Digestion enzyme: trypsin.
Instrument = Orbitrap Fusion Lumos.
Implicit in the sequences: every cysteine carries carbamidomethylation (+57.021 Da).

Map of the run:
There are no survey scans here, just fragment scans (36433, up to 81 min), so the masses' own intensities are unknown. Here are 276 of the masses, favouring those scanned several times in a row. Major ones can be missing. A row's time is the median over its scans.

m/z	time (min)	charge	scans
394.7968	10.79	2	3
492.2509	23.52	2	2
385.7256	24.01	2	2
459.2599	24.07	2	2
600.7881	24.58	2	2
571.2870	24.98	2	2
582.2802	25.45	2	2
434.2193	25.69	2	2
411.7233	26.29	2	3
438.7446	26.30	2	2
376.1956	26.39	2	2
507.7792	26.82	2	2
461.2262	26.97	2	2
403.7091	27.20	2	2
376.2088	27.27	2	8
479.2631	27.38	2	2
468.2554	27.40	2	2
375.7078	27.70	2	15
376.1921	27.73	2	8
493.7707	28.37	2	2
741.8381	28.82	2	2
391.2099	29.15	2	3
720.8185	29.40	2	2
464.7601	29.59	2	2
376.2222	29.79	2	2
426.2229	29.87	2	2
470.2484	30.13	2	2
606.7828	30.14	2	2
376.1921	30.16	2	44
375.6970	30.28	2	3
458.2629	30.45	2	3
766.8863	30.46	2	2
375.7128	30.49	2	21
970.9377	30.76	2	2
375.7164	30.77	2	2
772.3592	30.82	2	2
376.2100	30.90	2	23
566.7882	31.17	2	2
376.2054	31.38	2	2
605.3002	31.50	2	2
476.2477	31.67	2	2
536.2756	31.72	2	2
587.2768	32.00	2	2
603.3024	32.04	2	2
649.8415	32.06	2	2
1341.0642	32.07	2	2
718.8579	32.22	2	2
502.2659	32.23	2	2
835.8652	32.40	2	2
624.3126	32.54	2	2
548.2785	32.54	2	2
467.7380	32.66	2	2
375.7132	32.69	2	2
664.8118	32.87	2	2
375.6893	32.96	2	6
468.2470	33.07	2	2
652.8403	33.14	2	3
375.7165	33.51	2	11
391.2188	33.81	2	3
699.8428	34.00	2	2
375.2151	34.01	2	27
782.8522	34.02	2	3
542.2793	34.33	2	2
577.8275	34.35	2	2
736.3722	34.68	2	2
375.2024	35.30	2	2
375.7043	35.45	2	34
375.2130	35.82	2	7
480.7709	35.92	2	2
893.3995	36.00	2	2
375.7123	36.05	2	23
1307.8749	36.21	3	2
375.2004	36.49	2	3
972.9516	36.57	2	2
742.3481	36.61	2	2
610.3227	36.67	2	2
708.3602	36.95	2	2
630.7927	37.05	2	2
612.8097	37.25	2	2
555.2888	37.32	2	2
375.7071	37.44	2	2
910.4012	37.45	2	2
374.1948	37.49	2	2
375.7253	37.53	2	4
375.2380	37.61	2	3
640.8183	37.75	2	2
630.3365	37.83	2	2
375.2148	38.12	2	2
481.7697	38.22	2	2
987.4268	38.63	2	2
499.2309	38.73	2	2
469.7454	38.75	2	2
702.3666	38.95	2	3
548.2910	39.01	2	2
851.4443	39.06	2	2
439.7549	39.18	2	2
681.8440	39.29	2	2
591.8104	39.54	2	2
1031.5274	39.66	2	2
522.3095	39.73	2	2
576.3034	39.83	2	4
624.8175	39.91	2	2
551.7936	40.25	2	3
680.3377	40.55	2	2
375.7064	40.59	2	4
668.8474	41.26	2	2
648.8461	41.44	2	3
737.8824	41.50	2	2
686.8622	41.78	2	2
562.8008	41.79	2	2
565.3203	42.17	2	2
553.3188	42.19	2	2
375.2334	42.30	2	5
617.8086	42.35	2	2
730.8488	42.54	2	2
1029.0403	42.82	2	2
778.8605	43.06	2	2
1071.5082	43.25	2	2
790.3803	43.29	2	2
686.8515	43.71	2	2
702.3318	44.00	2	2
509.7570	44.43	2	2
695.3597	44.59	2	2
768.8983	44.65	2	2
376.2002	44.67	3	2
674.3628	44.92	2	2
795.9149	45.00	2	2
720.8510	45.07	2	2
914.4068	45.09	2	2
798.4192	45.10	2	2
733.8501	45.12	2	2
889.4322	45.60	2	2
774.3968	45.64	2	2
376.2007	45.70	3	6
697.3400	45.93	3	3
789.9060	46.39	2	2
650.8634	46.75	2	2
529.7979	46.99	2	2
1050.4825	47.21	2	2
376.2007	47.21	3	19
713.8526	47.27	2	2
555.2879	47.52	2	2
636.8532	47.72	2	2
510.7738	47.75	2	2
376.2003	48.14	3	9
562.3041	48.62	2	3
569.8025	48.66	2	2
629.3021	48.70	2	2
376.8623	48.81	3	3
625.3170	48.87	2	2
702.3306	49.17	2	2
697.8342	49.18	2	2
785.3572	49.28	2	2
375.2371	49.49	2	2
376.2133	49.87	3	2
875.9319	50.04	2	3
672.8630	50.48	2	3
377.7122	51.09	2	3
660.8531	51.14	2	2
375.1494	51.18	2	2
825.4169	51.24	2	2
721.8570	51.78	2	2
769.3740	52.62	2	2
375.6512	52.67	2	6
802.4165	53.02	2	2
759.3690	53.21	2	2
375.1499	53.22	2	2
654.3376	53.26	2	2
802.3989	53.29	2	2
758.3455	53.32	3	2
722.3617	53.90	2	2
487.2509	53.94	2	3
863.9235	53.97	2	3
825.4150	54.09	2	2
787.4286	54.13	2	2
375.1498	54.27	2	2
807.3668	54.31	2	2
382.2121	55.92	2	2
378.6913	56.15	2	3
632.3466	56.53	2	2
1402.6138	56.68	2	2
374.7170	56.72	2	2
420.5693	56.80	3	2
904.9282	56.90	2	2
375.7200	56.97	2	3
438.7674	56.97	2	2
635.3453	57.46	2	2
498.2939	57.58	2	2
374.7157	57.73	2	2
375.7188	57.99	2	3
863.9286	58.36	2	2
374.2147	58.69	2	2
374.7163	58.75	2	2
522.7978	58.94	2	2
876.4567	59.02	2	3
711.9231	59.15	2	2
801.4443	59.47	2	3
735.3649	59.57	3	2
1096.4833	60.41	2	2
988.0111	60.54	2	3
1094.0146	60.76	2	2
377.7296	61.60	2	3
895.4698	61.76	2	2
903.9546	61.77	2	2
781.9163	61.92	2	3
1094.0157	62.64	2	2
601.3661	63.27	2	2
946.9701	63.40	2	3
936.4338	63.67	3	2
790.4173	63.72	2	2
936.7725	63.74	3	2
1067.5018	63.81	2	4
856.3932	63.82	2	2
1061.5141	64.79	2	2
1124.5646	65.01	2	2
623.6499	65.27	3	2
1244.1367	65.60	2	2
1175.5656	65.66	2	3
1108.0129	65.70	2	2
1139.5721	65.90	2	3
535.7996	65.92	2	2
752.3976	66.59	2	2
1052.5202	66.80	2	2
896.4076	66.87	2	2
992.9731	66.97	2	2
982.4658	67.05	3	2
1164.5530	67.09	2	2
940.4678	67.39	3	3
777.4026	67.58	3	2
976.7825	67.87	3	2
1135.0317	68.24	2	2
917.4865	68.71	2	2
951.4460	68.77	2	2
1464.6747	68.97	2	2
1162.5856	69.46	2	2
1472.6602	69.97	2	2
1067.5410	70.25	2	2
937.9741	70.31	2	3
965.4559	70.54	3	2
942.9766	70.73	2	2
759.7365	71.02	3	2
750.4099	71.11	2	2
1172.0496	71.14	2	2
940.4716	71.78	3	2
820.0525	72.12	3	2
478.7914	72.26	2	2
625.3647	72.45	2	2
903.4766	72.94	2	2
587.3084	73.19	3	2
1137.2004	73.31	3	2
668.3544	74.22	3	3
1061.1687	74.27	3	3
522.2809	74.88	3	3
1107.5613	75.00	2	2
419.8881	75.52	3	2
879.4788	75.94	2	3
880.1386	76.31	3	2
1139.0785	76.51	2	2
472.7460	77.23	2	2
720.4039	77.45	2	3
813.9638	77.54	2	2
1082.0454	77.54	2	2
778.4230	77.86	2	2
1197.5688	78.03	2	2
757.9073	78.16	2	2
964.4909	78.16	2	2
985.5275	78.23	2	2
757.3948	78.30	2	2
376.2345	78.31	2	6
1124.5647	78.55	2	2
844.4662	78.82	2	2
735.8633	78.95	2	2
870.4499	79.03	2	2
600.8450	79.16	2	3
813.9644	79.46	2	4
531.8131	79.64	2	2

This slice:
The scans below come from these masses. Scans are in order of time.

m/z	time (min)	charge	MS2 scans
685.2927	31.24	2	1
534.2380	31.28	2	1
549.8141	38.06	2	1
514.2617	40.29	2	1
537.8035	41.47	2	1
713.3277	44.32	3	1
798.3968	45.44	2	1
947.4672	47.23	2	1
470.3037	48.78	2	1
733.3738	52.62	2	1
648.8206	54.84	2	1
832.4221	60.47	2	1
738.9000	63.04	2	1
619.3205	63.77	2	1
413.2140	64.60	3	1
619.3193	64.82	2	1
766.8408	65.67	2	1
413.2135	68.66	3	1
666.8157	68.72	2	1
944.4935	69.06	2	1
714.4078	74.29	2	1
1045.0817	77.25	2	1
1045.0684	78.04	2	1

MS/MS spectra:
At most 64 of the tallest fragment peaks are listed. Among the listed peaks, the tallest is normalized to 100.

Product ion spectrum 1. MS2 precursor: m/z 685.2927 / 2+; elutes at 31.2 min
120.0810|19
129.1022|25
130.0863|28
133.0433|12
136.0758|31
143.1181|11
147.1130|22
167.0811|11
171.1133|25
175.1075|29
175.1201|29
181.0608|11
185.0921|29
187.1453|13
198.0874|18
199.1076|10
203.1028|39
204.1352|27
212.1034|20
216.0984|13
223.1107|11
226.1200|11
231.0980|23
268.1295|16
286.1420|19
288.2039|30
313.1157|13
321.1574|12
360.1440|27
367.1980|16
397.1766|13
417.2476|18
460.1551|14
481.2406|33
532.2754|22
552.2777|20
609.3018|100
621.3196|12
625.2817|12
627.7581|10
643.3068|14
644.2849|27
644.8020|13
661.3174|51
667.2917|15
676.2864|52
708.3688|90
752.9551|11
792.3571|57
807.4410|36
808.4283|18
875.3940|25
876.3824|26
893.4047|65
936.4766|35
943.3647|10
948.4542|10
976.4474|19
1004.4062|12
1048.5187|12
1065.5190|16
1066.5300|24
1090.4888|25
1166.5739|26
Match: QSNM[Oxidation]TMEDELR
P(correct): 0.99
Peak identities: 175.1201 -> y1 | 198.0874 -> b2-18 | 216.0984 -> b2 | 288.2039 -> y2 | 313.1157 -> b3-17 | 417.2476 -> y3 | 460.1551 -> b4-17 | 532.2754 -> y4 | 643.3068 -> y5-18 | 644.2849 -> y5-17 | 661.3174 -> y5 | 676.2864 -> parent-18^2 | 792.3571 -> y6 | 875.3940 -> y7-18 | 876.3824 -> y7-17 | 893.4047 -> y7 | 976.4474 -> y8-64 | 1090.4888 -> y9-64

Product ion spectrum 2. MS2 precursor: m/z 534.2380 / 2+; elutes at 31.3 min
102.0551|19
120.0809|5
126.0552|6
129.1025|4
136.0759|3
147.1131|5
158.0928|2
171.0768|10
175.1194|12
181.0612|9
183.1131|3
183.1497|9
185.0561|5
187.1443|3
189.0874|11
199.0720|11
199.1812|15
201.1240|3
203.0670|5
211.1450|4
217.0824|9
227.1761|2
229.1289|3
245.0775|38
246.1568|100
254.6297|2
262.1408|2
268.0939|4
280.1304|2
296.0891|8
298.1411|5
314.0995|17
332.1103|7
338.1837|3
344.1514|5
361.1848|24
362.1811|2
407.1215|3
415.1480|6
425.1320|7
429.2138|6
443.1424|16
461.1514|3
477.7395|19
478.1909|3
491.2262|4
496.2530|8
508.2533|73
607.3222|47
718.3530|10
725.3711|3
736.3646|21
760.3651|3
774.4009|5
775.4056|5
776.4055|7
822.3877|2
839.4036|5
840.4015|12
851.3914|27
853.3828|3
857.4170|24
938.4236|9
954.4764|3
Match: ESDEVFDAR
P(correct): 0.99
Peak identities: 102.0551 -> a1 | 120.0809 -> imm. F | 158.0928 -> y1-17 | 175.1194 -> y1 | 185.0561 -> SD-18 internal | 189.0874 -> a2 | 199.0720 -> b2-18 | 203.0670 -> SD internal | 217.0824 -> b2 | 229.1289 -> y2-17 | 245.0775 -> DE internal | 246.1568 -> y2 | 254.6297 -> y4^2 | 314.0995 -> b3-18 | 332.1103 -> b3 | 361.1848 -> y3 | 443.1424 -> b4-18 | 461.1514 -> b4 | 491.2262 -> y4-17 | 508.2533 -> y4 | 607.3222 -> y5 | 718.3530 -> y6-18 | 736.3646 -> y6 | 851.3914 -> y7 | 938.4236 -> y8

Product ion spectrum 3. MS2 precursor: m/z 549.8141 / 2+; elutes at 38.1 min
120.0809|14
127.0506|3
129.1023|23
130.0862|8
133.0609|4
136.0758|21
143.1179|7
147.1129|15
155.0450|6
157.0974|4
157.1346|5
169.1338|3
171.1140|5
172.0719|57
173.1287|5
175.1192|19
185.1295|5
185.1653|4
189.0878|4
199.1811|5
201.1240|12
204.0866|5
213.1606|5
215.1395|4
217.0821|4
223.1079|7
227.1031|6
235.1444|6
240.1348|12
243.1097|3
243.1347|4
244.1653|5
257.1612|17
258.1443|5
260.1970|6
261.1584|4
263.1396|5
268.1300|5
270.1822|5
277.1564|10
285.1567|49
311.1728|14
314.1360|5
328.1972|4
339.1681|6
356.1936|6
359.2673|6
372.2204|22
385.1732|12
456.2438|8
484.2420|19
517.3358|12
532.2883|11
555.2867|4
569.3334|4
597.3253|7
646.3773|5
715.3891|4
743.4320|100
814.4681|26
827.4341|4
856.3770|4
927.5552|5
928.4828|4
Match: GNLAPESAVLK
P(correct): 0.99
Peak identities: 129.1023 -> y1-18 | 130.0862 -> y1-17 | 143.1179 -> AV-28 internal | 147.1129 -> y1 | 155.0450 -> b2-17 | 157.1346 -> LA-28 internal | 171.1140 -> AV internal | 172.0719 -> b2 | 185.1295 -> LA internal | 185.1653 -> VL-28 internal | 189.0878 -> ES-28 internal | 213.1606 -> VL internal | 217.0821 -> ES internal | 227.1031 -> PE internal | 240.1348 -> SAV-18 internal | 257.1612 -> a3 | 258.1443 -> SAV internal | 260.1970 -> y2 | 268.1300 -> b3-17 | 285.1567 -> b3 | 314.1360 -> PES internal | 328.1972 -> a4 | 339.1681 -> b4-17 | 356.1936 -> b4 | 359.2673 -> y3 | 372.2204 -> y7^2 | 385.1732 -> APES internal | 484.2420 -> PESAV internal | 517.3358 -> y5 | 597.3253 -> PESAVL internal | 646.3773 -> y6 | 743.4320 -> y7 | 814.4681 -> y8 | 927.5552 -> y9

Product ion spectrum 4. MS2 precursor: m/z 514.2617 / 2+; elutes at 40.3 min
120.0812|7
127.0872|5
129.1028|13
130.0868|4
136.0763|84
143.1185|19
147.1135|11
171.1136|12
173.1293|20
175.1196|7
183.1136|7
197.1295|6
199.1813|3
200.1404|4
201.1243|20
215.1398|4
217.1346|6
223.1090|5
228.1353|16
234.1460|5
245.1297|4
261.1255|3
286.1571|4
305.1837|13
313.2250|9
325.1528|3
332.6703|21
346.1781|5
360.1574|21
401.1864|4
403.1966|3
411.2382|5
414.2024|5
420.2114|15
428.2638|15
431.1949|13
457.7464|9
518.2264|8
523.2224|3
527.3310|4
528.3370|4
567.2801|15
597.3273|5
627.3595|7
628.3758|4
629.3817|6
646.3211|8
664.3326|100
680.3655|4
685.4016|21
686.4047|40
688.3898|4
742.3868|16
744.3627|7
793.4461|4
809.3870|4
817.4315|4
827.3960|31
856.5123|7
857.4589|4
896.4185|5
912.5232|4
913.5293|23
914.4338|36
Match: ISYPFDASK
P(correct): 0.99
Peak identities: 120.0812 -> imm. F | 129.1028 -> y1-18 | 130.0868 -> y1-17 | 136.0763 -> imm. Y | 147.1135 -> y1 | 173.1293 -> a2 | 183.1136 -> b2-18 | 201.1243 -> b2 | 217.1346 -> PF-28 internal | 234.1460 -> y2 | 245.1297 -> PF internal | 261.1255 -> YP internal | 305.1837 -> y3 | 332.6703 -> y6^2 | 346.1781 -> b3-18 | 360.1574 -> PFD internal | 414.2024 -> y7^2 | 420.2114 -> y4 | 431.1949 -> PFDA internal | 518.2264 -> PFDAS internal | 523.2224 -> YPFD internal | 567.2801 -> y5 | 646.3211 -> y6-18 | 664.3326 -> y6 | 809.3870 -> y7-18 | 827.3960 -> y7 | 896.4185 -> y8-18 | 914.4338 -> y8

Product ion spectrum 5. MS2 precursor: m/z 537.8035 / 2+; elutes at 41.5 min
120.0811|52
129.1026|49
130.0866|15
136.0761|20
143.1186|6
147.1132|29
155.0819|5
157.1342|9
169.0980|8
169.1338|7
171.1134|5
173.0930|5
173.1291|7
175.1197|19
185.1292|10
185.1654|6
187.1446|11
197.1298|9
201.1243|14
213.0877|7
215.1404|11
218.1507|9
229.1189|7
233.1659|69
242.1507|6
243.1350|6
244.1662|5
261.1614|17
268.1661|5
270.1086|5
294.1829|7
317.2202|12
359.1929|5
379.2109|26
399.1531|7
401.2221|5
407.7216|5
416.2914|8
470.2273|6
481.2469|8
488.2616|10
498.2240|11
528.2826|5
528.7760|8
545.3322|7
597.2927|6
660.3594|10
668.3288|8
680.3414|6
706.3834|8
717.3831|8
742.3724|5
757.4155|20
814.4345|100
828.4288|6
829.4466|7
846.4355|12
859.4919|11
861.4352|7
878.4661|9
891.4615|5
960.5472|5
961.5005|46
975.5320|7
Match: IFGPDEVVAK
P(correct): 0.90
Peak identities: 120.0811 -> imm. F | 129.1026 -> y1-18 | 130.0866 -> y1-17 | 143.1186 -> VA-28 internal | 147.1132 -> y1 | 155.0819 -> GP internal | 171.1134 -> VA internal | 201.1243 -> y2-17 | 213.0877 -> PD internal | 218.1507 -> y2 | 229.1189 -> EV internal | 233.1659 -> a2 | 261.1614 -> b2 | 270.1086 -> GPD internal | 317.2202 -> y3 | 379.2109 -> y7^2 | 399.1531 -> GPDE internal | 407.7216 -> y8^2 | 416.2914 -> y4 | 545.3322 -> y5 | 660.3594 -> y6 | 757.4155 -> y7 | 814.4345 -> y8 | 961.5005 -> y9

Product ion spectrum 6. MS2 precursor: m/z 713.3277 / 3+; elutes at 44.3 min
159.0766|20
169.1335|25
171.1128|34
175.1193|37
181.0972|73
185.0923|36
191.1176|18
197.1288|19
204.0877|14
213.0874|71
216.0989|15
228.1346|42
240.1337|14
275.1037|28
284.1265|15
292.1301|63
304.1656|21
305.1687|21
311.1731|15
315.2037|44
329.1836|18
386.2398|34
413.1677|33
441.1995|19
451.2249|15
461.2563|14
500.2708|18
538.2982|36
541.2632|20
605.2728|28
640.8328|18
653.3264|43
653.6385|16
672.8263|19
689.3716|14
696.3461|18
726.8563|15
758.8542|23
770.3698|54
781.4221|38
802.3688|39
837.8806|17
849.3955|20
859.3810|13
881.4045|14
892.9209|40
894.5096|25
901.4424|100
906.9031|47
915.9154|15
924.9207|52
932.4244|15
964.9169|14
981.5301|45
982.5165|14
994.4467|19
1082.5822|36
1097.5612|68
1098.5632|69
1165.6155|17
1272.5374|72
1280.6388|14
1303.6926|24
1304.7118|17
Match: not identified

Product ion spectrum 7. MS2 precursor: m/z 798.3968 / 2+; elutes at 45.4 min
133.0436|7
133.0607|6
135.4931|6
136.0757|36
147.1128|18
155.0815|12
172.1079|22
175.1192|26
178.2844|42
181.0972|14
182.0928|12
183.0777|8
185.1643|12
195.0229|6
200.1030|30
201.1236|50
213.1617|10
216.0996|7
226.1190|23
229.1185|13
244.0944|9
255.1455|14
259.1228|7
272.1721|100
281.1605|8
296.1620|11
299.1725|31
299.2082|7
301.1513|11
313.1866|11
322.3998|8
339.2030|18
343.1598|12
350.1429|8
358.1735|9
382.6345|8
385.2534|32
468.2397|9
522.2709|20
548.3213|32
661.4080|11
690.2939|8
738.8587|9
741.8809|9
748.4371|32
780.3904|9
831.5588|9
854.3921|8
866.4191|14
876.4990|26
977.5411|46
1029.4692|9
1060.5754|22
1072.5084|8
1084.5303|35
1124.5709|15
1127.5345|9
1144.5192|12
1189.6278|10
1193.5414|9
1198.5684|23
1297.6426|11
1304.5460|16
Match: DINEM[Oxidation]TQSIYIPR
P(correct): 0.99
Peak identities: 136.0757 -> imm. Y | 175.1192 -> y1 | 201.1236 -> a2 | 216.0996 -> QS internal | 229.1185 -> b2 | 244.0944 -> NE internal | 255.1455 -> y2-17 | 272.1721 -> y2 | 343.1598 -> b3 | 385.2534 -> y3 | 548.3213 -> y4 | 661.4080 -> y5 | 748.4371 -> y6 | 876.4990 -> y7 | 977.5411 -> y8 | 1060.5754 -> y9-64 | 1124.5709 -> y9 | 1189.6278 -> y10-64

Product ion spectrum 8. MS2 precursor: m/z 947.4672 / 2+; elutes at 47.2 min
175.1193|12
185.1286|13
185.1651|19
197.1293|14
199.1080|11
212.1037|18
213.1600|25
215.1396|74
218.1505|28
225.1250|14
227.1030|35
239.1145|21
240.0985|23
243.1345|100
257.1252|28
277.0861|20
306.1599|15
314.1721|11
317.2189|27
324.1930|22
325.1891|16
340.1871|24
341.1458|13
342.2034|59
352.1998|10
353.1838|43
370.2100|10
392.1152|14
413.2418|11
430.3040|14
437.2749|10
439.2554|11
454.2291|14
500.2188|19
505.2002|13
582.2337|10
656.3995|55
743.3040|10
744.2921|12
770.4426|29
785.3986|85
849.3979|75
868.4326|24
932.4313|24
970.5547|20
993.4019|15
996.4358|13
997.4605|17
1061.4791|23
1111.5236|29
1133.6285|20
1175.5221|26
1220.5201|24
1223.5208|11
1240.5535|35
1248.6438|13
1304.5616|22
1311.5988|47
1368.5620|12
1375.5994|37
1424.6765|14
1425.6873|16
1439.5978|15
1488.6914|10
Match: no reliable match

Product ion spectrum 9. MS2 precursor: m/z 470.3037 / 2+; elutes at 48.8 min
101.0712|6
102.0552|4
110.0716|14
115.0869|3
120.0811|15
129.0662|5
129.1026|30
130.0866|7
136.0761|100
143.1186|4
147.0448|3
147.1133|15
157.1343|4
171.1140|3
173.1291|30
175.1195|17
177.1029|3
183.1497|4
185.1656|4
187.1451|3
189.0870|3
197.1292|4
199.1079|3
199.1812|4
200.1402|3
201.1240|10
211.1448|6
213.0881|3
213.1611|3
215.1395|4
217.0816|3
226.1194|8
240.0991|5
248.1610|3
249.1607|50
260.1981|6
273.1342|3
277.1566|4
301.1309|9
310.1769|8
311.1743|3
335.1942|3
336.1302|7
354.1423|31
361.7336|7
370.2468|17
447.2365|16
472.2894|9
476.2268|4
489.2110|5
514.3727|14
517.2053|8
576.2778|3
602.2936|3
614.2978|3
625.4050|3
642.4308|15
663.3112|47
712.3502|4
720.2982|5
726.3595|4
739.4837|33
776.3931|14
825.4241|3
Match: TVPQLLIR
P(correct): 0.95
Peak identities: 101.0712 -> imm. Q | 173.1291 -> a2 | 175.1195 -> y1 | 201.1240 -> b2 | 361.7336 -> y6-17^2 | 370.2468 -> y6^2 | 514.3727 -> y4 | 625.4050 -> y5-17 | 642.4308 -> y5 | 739.4837 -> y6

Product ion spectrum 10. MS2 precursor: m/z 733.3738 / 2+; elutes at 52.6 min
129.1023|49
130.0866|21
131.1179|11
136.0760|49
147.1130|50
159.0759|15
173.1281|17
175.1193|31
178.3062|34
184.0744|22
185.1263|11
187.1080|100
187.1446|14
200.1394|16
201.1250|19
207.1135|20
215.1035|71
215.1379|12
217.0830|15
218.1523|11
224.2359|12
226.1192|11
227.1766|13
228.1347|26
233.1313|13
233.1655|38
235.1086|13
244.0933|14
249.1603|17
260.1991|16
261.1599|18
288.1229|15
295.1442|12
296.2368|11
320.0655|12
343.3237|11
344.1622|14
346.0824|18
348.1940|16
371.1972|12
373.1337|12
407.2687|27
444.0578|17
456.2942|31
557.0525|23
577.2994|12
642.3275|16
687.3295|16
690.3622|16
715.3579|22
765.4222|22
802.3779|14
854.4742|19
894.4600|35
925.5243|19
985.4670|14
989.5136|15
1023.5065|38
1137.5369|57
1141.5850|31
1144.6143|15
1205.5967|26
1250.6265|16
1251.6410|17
Match: no reliable match

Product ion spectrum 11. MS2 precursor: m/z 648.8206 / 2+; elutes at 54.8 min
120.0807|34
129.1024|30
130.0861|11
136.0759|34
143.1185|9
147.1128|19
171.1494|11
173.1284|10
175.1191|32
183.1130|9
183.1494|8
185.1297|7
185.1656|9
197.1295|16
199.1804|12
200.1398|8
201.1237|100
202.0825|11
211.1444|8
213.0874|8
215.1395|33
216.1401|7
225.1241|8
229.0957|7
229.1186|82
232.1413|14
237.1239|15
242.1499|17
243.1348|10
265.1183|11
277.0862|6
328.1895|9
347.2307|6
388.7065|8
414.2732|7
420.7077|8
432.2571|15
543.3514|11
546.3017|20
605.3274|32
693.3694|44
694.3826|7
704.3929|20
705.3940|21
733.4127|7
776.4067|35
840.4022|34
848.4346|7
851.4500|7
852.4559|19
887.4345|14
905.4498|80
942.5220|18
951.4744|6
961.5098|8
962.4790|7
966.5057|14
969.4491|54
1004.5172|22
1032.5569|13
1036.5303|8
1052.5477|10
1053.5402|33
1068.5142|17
Match: DLVEM[Oxidation]FNSLGR
P(correct): 0.99
Peak identities: 120.0807 -> imm. F | 175.1191 -> y1 | 201.1237 -> a2 | 229.1186 -> b2 | 232.1413 -> y2 | 328.1895 -> b3 | 388.7065 -> y7-64^2 | 420.7077 -> y7^2 | 432.2571 -> y4 | 546.3017 -> y5 | 693.3694 -> y6 | 776.4067 -> y7-64 | 840.4022 -> y7 | 905.4498 -> y8-64 | 969.4491 -> y8 | 1004.5172 -> y9-64 | 1068.5142 -> y9

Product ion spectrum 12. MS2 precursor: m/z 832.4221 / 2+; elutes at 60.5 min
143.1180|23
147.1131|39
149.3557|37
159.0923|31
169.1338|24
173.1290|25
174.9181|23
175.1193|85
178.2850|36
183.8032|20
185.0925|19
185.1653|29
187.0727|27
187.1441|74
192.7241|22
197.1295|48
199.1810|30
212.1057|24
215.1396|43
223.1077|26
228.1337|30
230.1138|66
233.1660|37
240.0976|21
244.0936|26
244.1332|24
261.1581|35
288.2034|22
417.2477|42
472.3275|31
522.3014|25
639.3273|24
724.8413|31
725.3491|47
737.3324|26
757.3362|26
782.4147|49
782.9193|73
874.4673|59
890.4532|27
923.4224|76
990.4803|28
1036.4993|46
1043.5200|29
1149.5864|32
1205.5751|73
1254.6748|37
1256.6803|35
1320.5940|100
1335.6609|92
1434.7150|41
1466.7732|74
Match: no peptide assigned

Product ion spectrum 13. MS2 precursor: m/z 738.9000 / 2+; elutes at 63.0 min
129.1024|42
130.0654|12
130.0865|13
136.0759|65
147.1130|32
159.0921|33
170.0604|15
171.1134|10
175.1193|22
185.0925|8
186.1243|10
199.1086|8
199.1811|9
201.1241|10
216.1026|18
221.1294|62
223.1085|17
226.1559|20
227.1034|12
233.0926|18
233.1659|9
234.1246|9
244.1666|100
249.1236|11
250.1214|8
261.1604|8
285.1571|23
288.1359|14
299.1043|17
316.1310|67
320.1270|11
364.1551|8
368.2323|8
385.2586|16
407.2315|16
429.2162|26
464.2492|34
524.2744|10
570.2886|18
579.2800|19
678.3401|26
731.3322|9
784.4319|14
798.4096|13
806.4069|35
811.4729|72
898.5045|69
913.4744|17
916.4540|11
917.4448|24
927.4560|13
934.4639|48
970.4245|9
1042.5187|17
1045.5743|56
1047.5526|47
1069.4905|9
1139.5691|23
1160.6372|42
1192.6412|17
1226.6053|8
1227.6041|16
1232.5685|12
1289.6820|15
Match: LGNFFSPETVPLR
P(correct): 0.99
Peak identities: 171.1134 -> b2 | 175.1193 -> y1 | 285.1571 -> b3 | 368.2323 -> y3-17 | 385.2586 -> y3 | 811.4729 -> y7 | 898.5045 -> y8 | 1045.5743 -> y9 | 1192.6412 -> y10

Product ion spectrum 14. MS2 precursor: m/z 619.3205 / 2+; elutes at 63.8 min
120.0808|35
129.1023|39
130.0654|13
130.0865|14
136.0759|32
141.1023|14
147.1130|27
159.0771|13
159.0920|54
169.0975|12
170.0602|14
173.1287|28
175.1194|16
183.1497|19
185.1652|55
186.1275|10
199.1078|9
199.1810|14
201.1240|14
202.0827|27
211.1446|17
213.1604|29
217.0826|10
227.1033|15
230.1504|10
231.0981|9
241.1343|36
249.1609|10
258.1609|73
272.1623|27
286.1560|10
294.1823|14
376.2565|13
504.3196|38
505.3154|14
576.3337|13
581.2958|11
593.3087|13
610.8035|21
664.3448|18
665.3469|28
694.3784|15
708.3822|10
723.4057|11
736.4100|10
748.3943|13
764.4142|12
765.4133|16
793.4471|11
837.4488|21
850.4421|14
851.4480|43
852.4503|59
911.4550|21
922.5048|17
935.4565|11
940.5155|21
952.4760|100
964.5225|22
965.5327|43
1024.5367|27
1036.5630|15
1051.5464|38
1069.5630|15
Match: none found

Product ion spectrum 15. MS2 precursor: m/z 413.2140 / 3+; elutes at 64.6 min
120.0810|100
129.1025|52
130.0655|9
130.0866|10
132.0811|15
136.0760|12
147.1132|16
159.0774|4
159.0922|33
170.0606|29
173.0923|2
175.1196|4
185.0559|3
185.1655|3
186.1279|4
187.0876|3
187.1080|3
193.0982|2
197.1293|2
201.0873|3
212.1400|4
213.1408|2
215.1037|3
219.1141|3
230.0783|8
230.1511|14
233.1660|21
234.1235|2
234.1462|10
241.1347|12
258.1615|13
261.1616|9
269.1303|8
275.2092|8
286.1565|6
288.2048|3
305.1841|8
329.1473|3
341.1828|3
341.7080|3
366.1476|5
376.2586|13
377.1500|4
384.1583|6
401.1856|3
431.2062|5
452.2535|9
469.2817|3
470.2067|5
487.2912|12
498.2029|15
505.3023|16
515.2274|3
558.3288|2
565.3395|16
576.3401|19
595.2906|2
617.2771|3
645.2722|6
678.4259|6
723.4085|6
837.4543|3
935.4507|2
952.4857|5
Match: no peptide assigned

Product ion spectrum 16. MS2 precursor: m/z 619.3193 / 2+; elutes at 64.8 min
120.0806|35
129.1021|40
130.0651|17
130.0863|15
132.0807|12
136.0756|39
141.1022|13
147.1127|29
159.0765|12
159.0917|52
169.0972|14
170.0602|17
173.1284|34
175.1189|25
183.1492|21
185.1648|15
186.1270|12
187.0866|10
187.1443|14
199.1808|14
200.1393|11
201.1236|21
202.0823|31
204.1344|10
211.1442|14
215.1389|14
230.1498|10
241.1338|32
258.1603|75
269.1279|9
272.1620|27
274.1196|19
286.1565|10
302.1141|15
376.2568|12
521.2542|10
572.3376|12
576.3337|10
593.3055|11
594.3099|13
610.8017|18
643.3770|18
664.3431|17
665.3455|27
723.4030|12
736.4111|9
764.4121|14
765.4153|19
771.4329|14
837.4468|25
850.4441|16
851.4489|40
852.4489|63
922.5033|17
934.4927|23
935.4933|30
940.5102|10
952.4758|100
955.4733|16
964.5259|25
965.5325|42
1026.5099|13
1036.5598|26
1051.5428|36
Match: unidentified

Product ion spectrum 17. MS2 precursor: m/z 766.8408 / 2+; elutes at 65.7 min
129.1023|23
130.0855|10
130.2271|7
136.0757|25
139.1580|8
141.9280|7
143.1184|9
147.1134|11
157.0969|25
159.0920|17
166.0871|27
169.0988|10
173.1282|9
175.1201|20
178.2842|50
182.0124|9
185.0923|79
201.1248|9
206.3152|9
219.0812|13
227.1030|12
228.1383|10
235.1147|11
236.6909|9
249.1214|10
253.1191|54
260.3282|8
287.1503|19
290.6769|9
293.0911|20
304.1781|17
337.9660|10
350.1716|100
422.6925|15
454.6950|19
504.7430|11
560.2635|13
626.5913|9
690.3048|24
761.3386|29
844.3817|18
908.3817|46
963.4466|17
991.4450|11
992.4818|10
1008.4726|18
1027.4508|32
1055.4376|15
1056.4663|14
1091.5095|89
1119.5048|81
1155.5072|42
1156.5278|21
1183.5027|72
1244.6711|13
Match: FRCPEAM[Oxidation]FQPSF
P(correct): 0.99
Peak identities: 166.0871 -> y1 | 253.1191 -> y2 | 287.1503 -> b2-17 | 304.1781 -> b2 | 350.1716 -> y3 | 454.6950 -> b7^2 | 690.3048 -> b5 | 761.3386 -> b6 | 844.3817 -> b7-64 | 908.3817 -> b7 | 991.4450 -> b8-64 | 1027.4508 -> a8 | 1055.4376 -> b8 | 1119.5048 -> b9-64 | 1155.5072 -> a9 | 1183.5027 -> b9

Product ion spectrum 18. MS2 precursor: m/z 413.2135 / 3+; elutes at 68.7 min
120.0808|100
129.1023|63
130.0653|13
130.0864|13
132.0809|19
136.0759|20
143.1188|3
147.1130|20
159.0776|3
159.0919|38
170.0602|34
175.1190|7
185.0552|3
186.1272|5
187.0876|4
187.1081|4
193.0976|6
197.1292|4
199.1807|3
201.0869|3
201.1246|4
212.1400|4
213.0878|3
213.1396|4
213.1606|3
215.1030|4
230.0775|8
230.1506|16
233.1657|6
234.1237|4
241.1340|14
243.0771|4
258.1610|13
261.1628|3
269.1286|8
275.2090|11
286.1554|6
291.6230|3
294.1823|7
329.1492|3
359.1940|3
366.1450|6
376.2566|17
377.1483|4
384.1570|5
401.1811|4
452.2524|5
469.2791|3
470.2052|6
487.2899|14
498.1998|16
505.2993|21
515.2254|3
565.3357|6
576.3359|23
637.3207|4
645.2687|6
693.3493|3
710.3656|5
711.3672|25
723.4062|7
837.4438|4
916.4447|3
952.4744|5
Match: unknown

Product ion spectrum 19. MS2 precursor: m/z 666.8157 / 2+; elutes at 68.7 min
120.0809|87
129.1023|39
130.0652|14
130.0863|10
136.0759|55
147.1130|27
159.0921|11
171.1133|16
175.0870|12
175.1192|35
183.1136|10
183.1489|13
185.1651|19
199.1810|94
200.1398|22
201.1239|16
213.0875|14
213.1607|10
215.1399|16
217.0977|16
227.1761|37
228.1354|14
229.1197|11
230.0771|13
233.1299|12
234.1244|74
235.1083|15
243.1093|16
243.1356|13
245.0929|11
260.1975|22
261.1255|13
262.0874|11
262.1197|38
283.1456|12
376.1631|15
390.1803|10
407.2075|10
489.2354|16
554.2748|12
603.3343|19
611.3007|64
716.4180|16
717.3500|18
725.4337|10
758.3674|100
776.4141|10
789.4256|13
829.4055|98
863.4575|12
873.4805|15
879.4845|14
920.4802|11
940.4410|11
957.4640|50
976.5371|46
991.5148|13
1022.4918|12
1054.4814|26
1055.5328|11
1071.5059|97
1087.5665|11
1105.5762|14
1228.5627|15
Match: NFNQAFGFMSR[Methyl]
P(correct): 0.35
Alternatives: other (confidence 0.65)
Peak identities: 120.0809 -> imm. F | 234.1244 -> a2 | 243.1093 -> NQ internal | 245.0929 -> b2-17 | 262.1197 -> b2 | 376.1631 -> b3 | 390.1803 -> y3-17 | 407.2075 -> y3 | 554.2748 -> y4 | 611.3007 -> y5 | 758.3674 -> y6 | 829.4055 -> y7 | 940.4410 -> y8-17 | 957.4640 -> y8 | 1054.4814 -> y9-17 | 1071.5059 -> y9

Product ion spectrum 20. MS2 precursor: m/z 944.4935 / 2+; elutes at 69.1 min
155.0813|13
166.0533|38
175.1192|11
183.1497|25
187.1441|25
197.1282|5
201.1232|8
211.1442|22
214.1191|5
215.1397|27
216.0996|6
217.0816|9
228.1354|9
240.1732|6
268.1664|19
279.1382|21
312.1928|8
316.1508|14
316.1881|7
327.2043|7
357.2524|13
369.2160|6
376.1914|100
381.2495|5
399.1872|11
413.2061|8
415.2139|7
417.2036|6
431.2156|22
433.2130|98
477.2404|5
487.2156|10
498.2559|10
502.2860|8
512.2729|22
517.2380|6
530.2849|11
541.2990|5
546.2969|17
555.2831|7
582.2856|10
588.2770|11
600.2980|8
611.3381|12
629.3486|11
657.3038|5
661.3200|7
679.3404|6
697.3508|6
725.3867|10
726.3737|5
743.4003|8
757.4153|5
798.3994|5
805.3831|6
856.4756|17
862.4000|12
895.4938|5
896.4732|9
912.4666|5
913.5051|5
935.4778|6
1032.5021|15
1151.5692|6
Match: TITDVVNIGIGGSDLGPLM[Oxidation]
P(correct): 0.99
Peak identities: 155.0813 -> GP internal | 166.0533 -> y1 | 183.1497 -> PL-28 internal | 187.1441 -> a2 | 197.1282 -> b2-18 | 211.1442 -> PL internal | 214.1191 -> VN internal | 215.1397 -> b2 | 217.0816 -> TD internal | 228.1354 -> NI internal | 268.1664 -> LGP internal | 279.1382 -> y2 | 312.1928 -> y3-64 | 316.1508 -> TDV internal | 316.1881 -> b3 | 327.2043 -> VNI internal | 369.2160 -> y4-64 | 376.1914 -> y3 | 381.2495 -> LGPL internal | 413.2061 -> b4-18 | 431.2156 -> b4 | 433.2130 -> y4 | 502.2860 -> a5 | 512.2729 -> b5-18 | 530.2849 -> b5 | 546.2969 -> y5 | 611.3381 -> b6-18 | 629.3486 -> b6 | 661.3200 -> y6 | 725.3867 -> b7-18 | 726.3737 -> b7-17 | 743.4003 -> b7 | 798.3994 -> y9-64 | 805.3831 -> y8 | 856.4756 -> b8 | 862.4000 -> y9 | 895.4938 -> b9-18 | 896.4732 -> b9-17 | 913.5051 -> b9 | 935.4778 -> parent-18^2 | 1032.5021 -> y11

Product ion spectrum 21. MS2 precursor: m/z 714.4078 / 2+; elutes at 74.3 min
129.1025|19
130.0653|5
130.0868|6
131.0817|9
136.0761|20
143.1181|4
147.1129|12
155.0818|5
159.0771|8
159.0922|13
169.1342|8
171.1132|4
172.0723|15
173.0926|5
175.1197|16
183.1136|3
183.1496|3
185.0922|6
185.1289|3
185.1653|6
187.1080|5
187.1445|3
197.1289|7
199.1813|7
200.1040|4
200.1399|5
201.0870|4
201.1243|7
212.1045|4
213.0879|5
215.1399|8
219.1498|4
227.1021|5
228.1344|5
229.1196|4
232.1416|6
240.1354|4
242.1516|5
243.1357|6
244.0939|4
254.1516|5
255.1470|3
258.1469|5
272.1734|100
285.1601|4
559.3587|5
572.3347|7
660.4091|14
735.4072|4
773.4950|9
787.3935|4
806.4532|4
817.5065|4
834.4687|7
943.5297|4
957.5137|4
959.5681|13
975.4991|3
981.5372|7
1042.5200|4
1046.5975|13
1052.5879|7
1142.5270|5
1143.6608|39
Match: GNLPSWLTGTLIR
P(correct): 0.99
Peak identities: 159.0922 -> imm. W | 172.0723 -> b2 | 175.1197 -> y1 | 285.1601 -> b3 | 559.3587 -> y5 | 572.3347 -> y10^2 | 660.4091 -> y6 | 773.4950 -> y7 | 959.5681 -> y8 | 1046.5975 -> y9 | 1143.6608 -> y10

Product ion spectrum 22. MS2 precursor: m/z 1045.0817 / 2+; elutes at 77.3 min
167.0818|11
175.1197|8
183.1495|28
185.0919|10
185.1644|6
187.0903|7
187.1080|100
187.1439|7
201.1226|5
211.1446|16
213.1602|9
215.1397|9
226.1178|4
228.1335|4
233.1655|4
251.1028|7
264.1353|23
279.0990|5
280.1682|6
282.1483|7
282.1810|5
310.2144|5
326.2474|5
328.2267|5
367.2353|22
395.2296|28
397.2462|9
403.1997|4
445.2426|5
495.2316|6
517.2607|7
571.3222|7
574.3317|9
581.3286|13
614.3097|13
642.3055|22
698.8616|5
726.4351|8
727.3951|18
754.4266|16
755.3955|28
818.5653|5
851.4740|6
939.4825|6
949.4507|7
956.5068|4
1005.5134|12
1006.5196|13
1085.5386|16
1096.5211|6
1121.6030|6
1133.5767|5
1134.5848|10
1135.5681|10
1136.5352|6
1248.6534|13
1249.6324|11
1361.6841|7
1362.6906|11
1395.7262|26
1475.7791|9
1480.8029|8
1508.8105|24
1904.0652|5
Match: VLLYQHPPWNFIPSPLPA
P(correct): 0.90
Peak identities: 185.1644 -> a2 | 187.1080 -> y2 | 213.1602 -> b2 | 282.1810 -> y3-18 | 326.2474 -> b3 | 395.2296 -> IPSP internal | 397.2462 -> y4 | 445.2426 -> FIPS internal | 581.3286 -> y6 | 642.3055 -> PPWNF internal | 726.4351 -> a6 | 754.4266 -> b6 | 851.4740 -> b7 | 1248.6534 -> b10 | 1395.7262 -> b11 | 1508.8105 -> b12

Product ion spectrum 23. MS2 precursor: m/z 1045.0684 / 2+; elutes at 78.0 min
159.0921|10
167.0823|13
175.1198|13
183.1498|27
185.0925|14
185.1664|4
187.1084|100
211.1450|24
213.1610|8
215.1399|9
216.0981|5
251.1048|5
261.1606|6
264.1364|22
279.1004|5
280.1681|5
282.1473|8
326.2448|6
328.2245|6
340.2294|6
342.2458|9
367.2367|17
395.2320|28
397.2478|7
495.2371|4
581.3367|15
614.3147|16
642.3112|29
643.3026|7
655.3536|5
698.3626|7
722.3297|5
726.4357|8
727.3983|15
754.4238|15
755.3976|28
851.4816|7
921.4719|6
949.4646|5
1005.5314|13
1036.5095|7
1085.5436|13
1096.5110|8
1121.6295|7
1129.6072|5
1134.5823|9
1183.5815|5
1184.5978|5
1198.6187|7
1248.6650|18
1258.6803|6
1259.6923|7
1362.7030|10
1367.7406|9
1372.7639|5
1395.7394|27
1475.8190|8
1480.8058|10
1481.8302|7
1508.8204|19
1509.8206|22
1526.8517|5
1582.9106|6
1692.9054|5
Same precursor as scan 22. Shared peaks include scan 22's b6, b7, b10, b11, b12, y2, y4 and y6.
Match: VLLYQHPPWNFIPSPLPA
P(correct): 0.99
Peak identities: 159.0921 -> imm. W | 185.1664 -> a2 | 187.1084 -> y2 | 213.1610 -> b2 | 264.1364 -> PSP-18 internal | 282.1473 -> PSP internal | 326.2448 -> b3 | 395.2320 -> IPSP internal | 397.2478 -> y4 | 495.2371 -> PPWN internal | 581.3367 -> y6 | 642.3112 -> PPWNF internal | 698.3626 -> b11^2 | 726.4357 -> a6 | 754.4238 -> b6 | 755.3976 -> PPWNFI internal | 851.4816 -> b7 | 1248.6650 -> b10 | 1367.7406 -> a11 | 1395.7394 -> b11 | 1508.8204 -> b12 | 1509.8206 -> b12 13C | 1692.9054 -> b14

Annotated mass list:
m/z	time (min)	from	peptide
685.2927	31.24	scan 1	QSNM[Oxidation]TMEDELR
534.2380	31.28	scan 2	ESDEVFDAR
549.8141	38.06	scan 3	GNLAPESAVLK
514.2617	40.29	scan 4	ISYPFDASK
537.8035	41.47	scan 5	IFGPDEVVAK
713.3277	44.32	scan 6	no label
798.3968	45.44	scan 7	DINEM[Oxidation]TQSIYIPR
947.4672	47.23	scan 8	no label
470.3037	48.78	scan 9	TVPQLLIR
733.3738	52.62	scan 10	no label
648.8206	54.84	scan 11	DLVEM[Oxidation]FNSLGR
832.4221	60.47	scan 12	no label
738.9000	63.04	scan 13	LGNFFSPETVPLR
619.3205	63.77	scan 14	no label
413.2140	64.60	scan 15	no label
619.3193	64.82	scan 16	no label
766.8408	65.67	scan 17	FRCPEAM[Oxidation]FQPSF
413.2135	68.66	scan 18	no label
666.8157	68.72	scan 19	NFNQAFGFMSR[Methyl] (only a guess)
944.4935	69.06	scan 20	TITDVVNIGIGGSDLGPLM[Oxidation]
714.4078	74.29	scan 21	GNLPSWLTGTLIR
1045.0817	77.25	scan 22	VLLYQHPPWNFIPSPLPA
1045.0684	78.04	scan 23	VLLYQHPPWNFIPSPLPA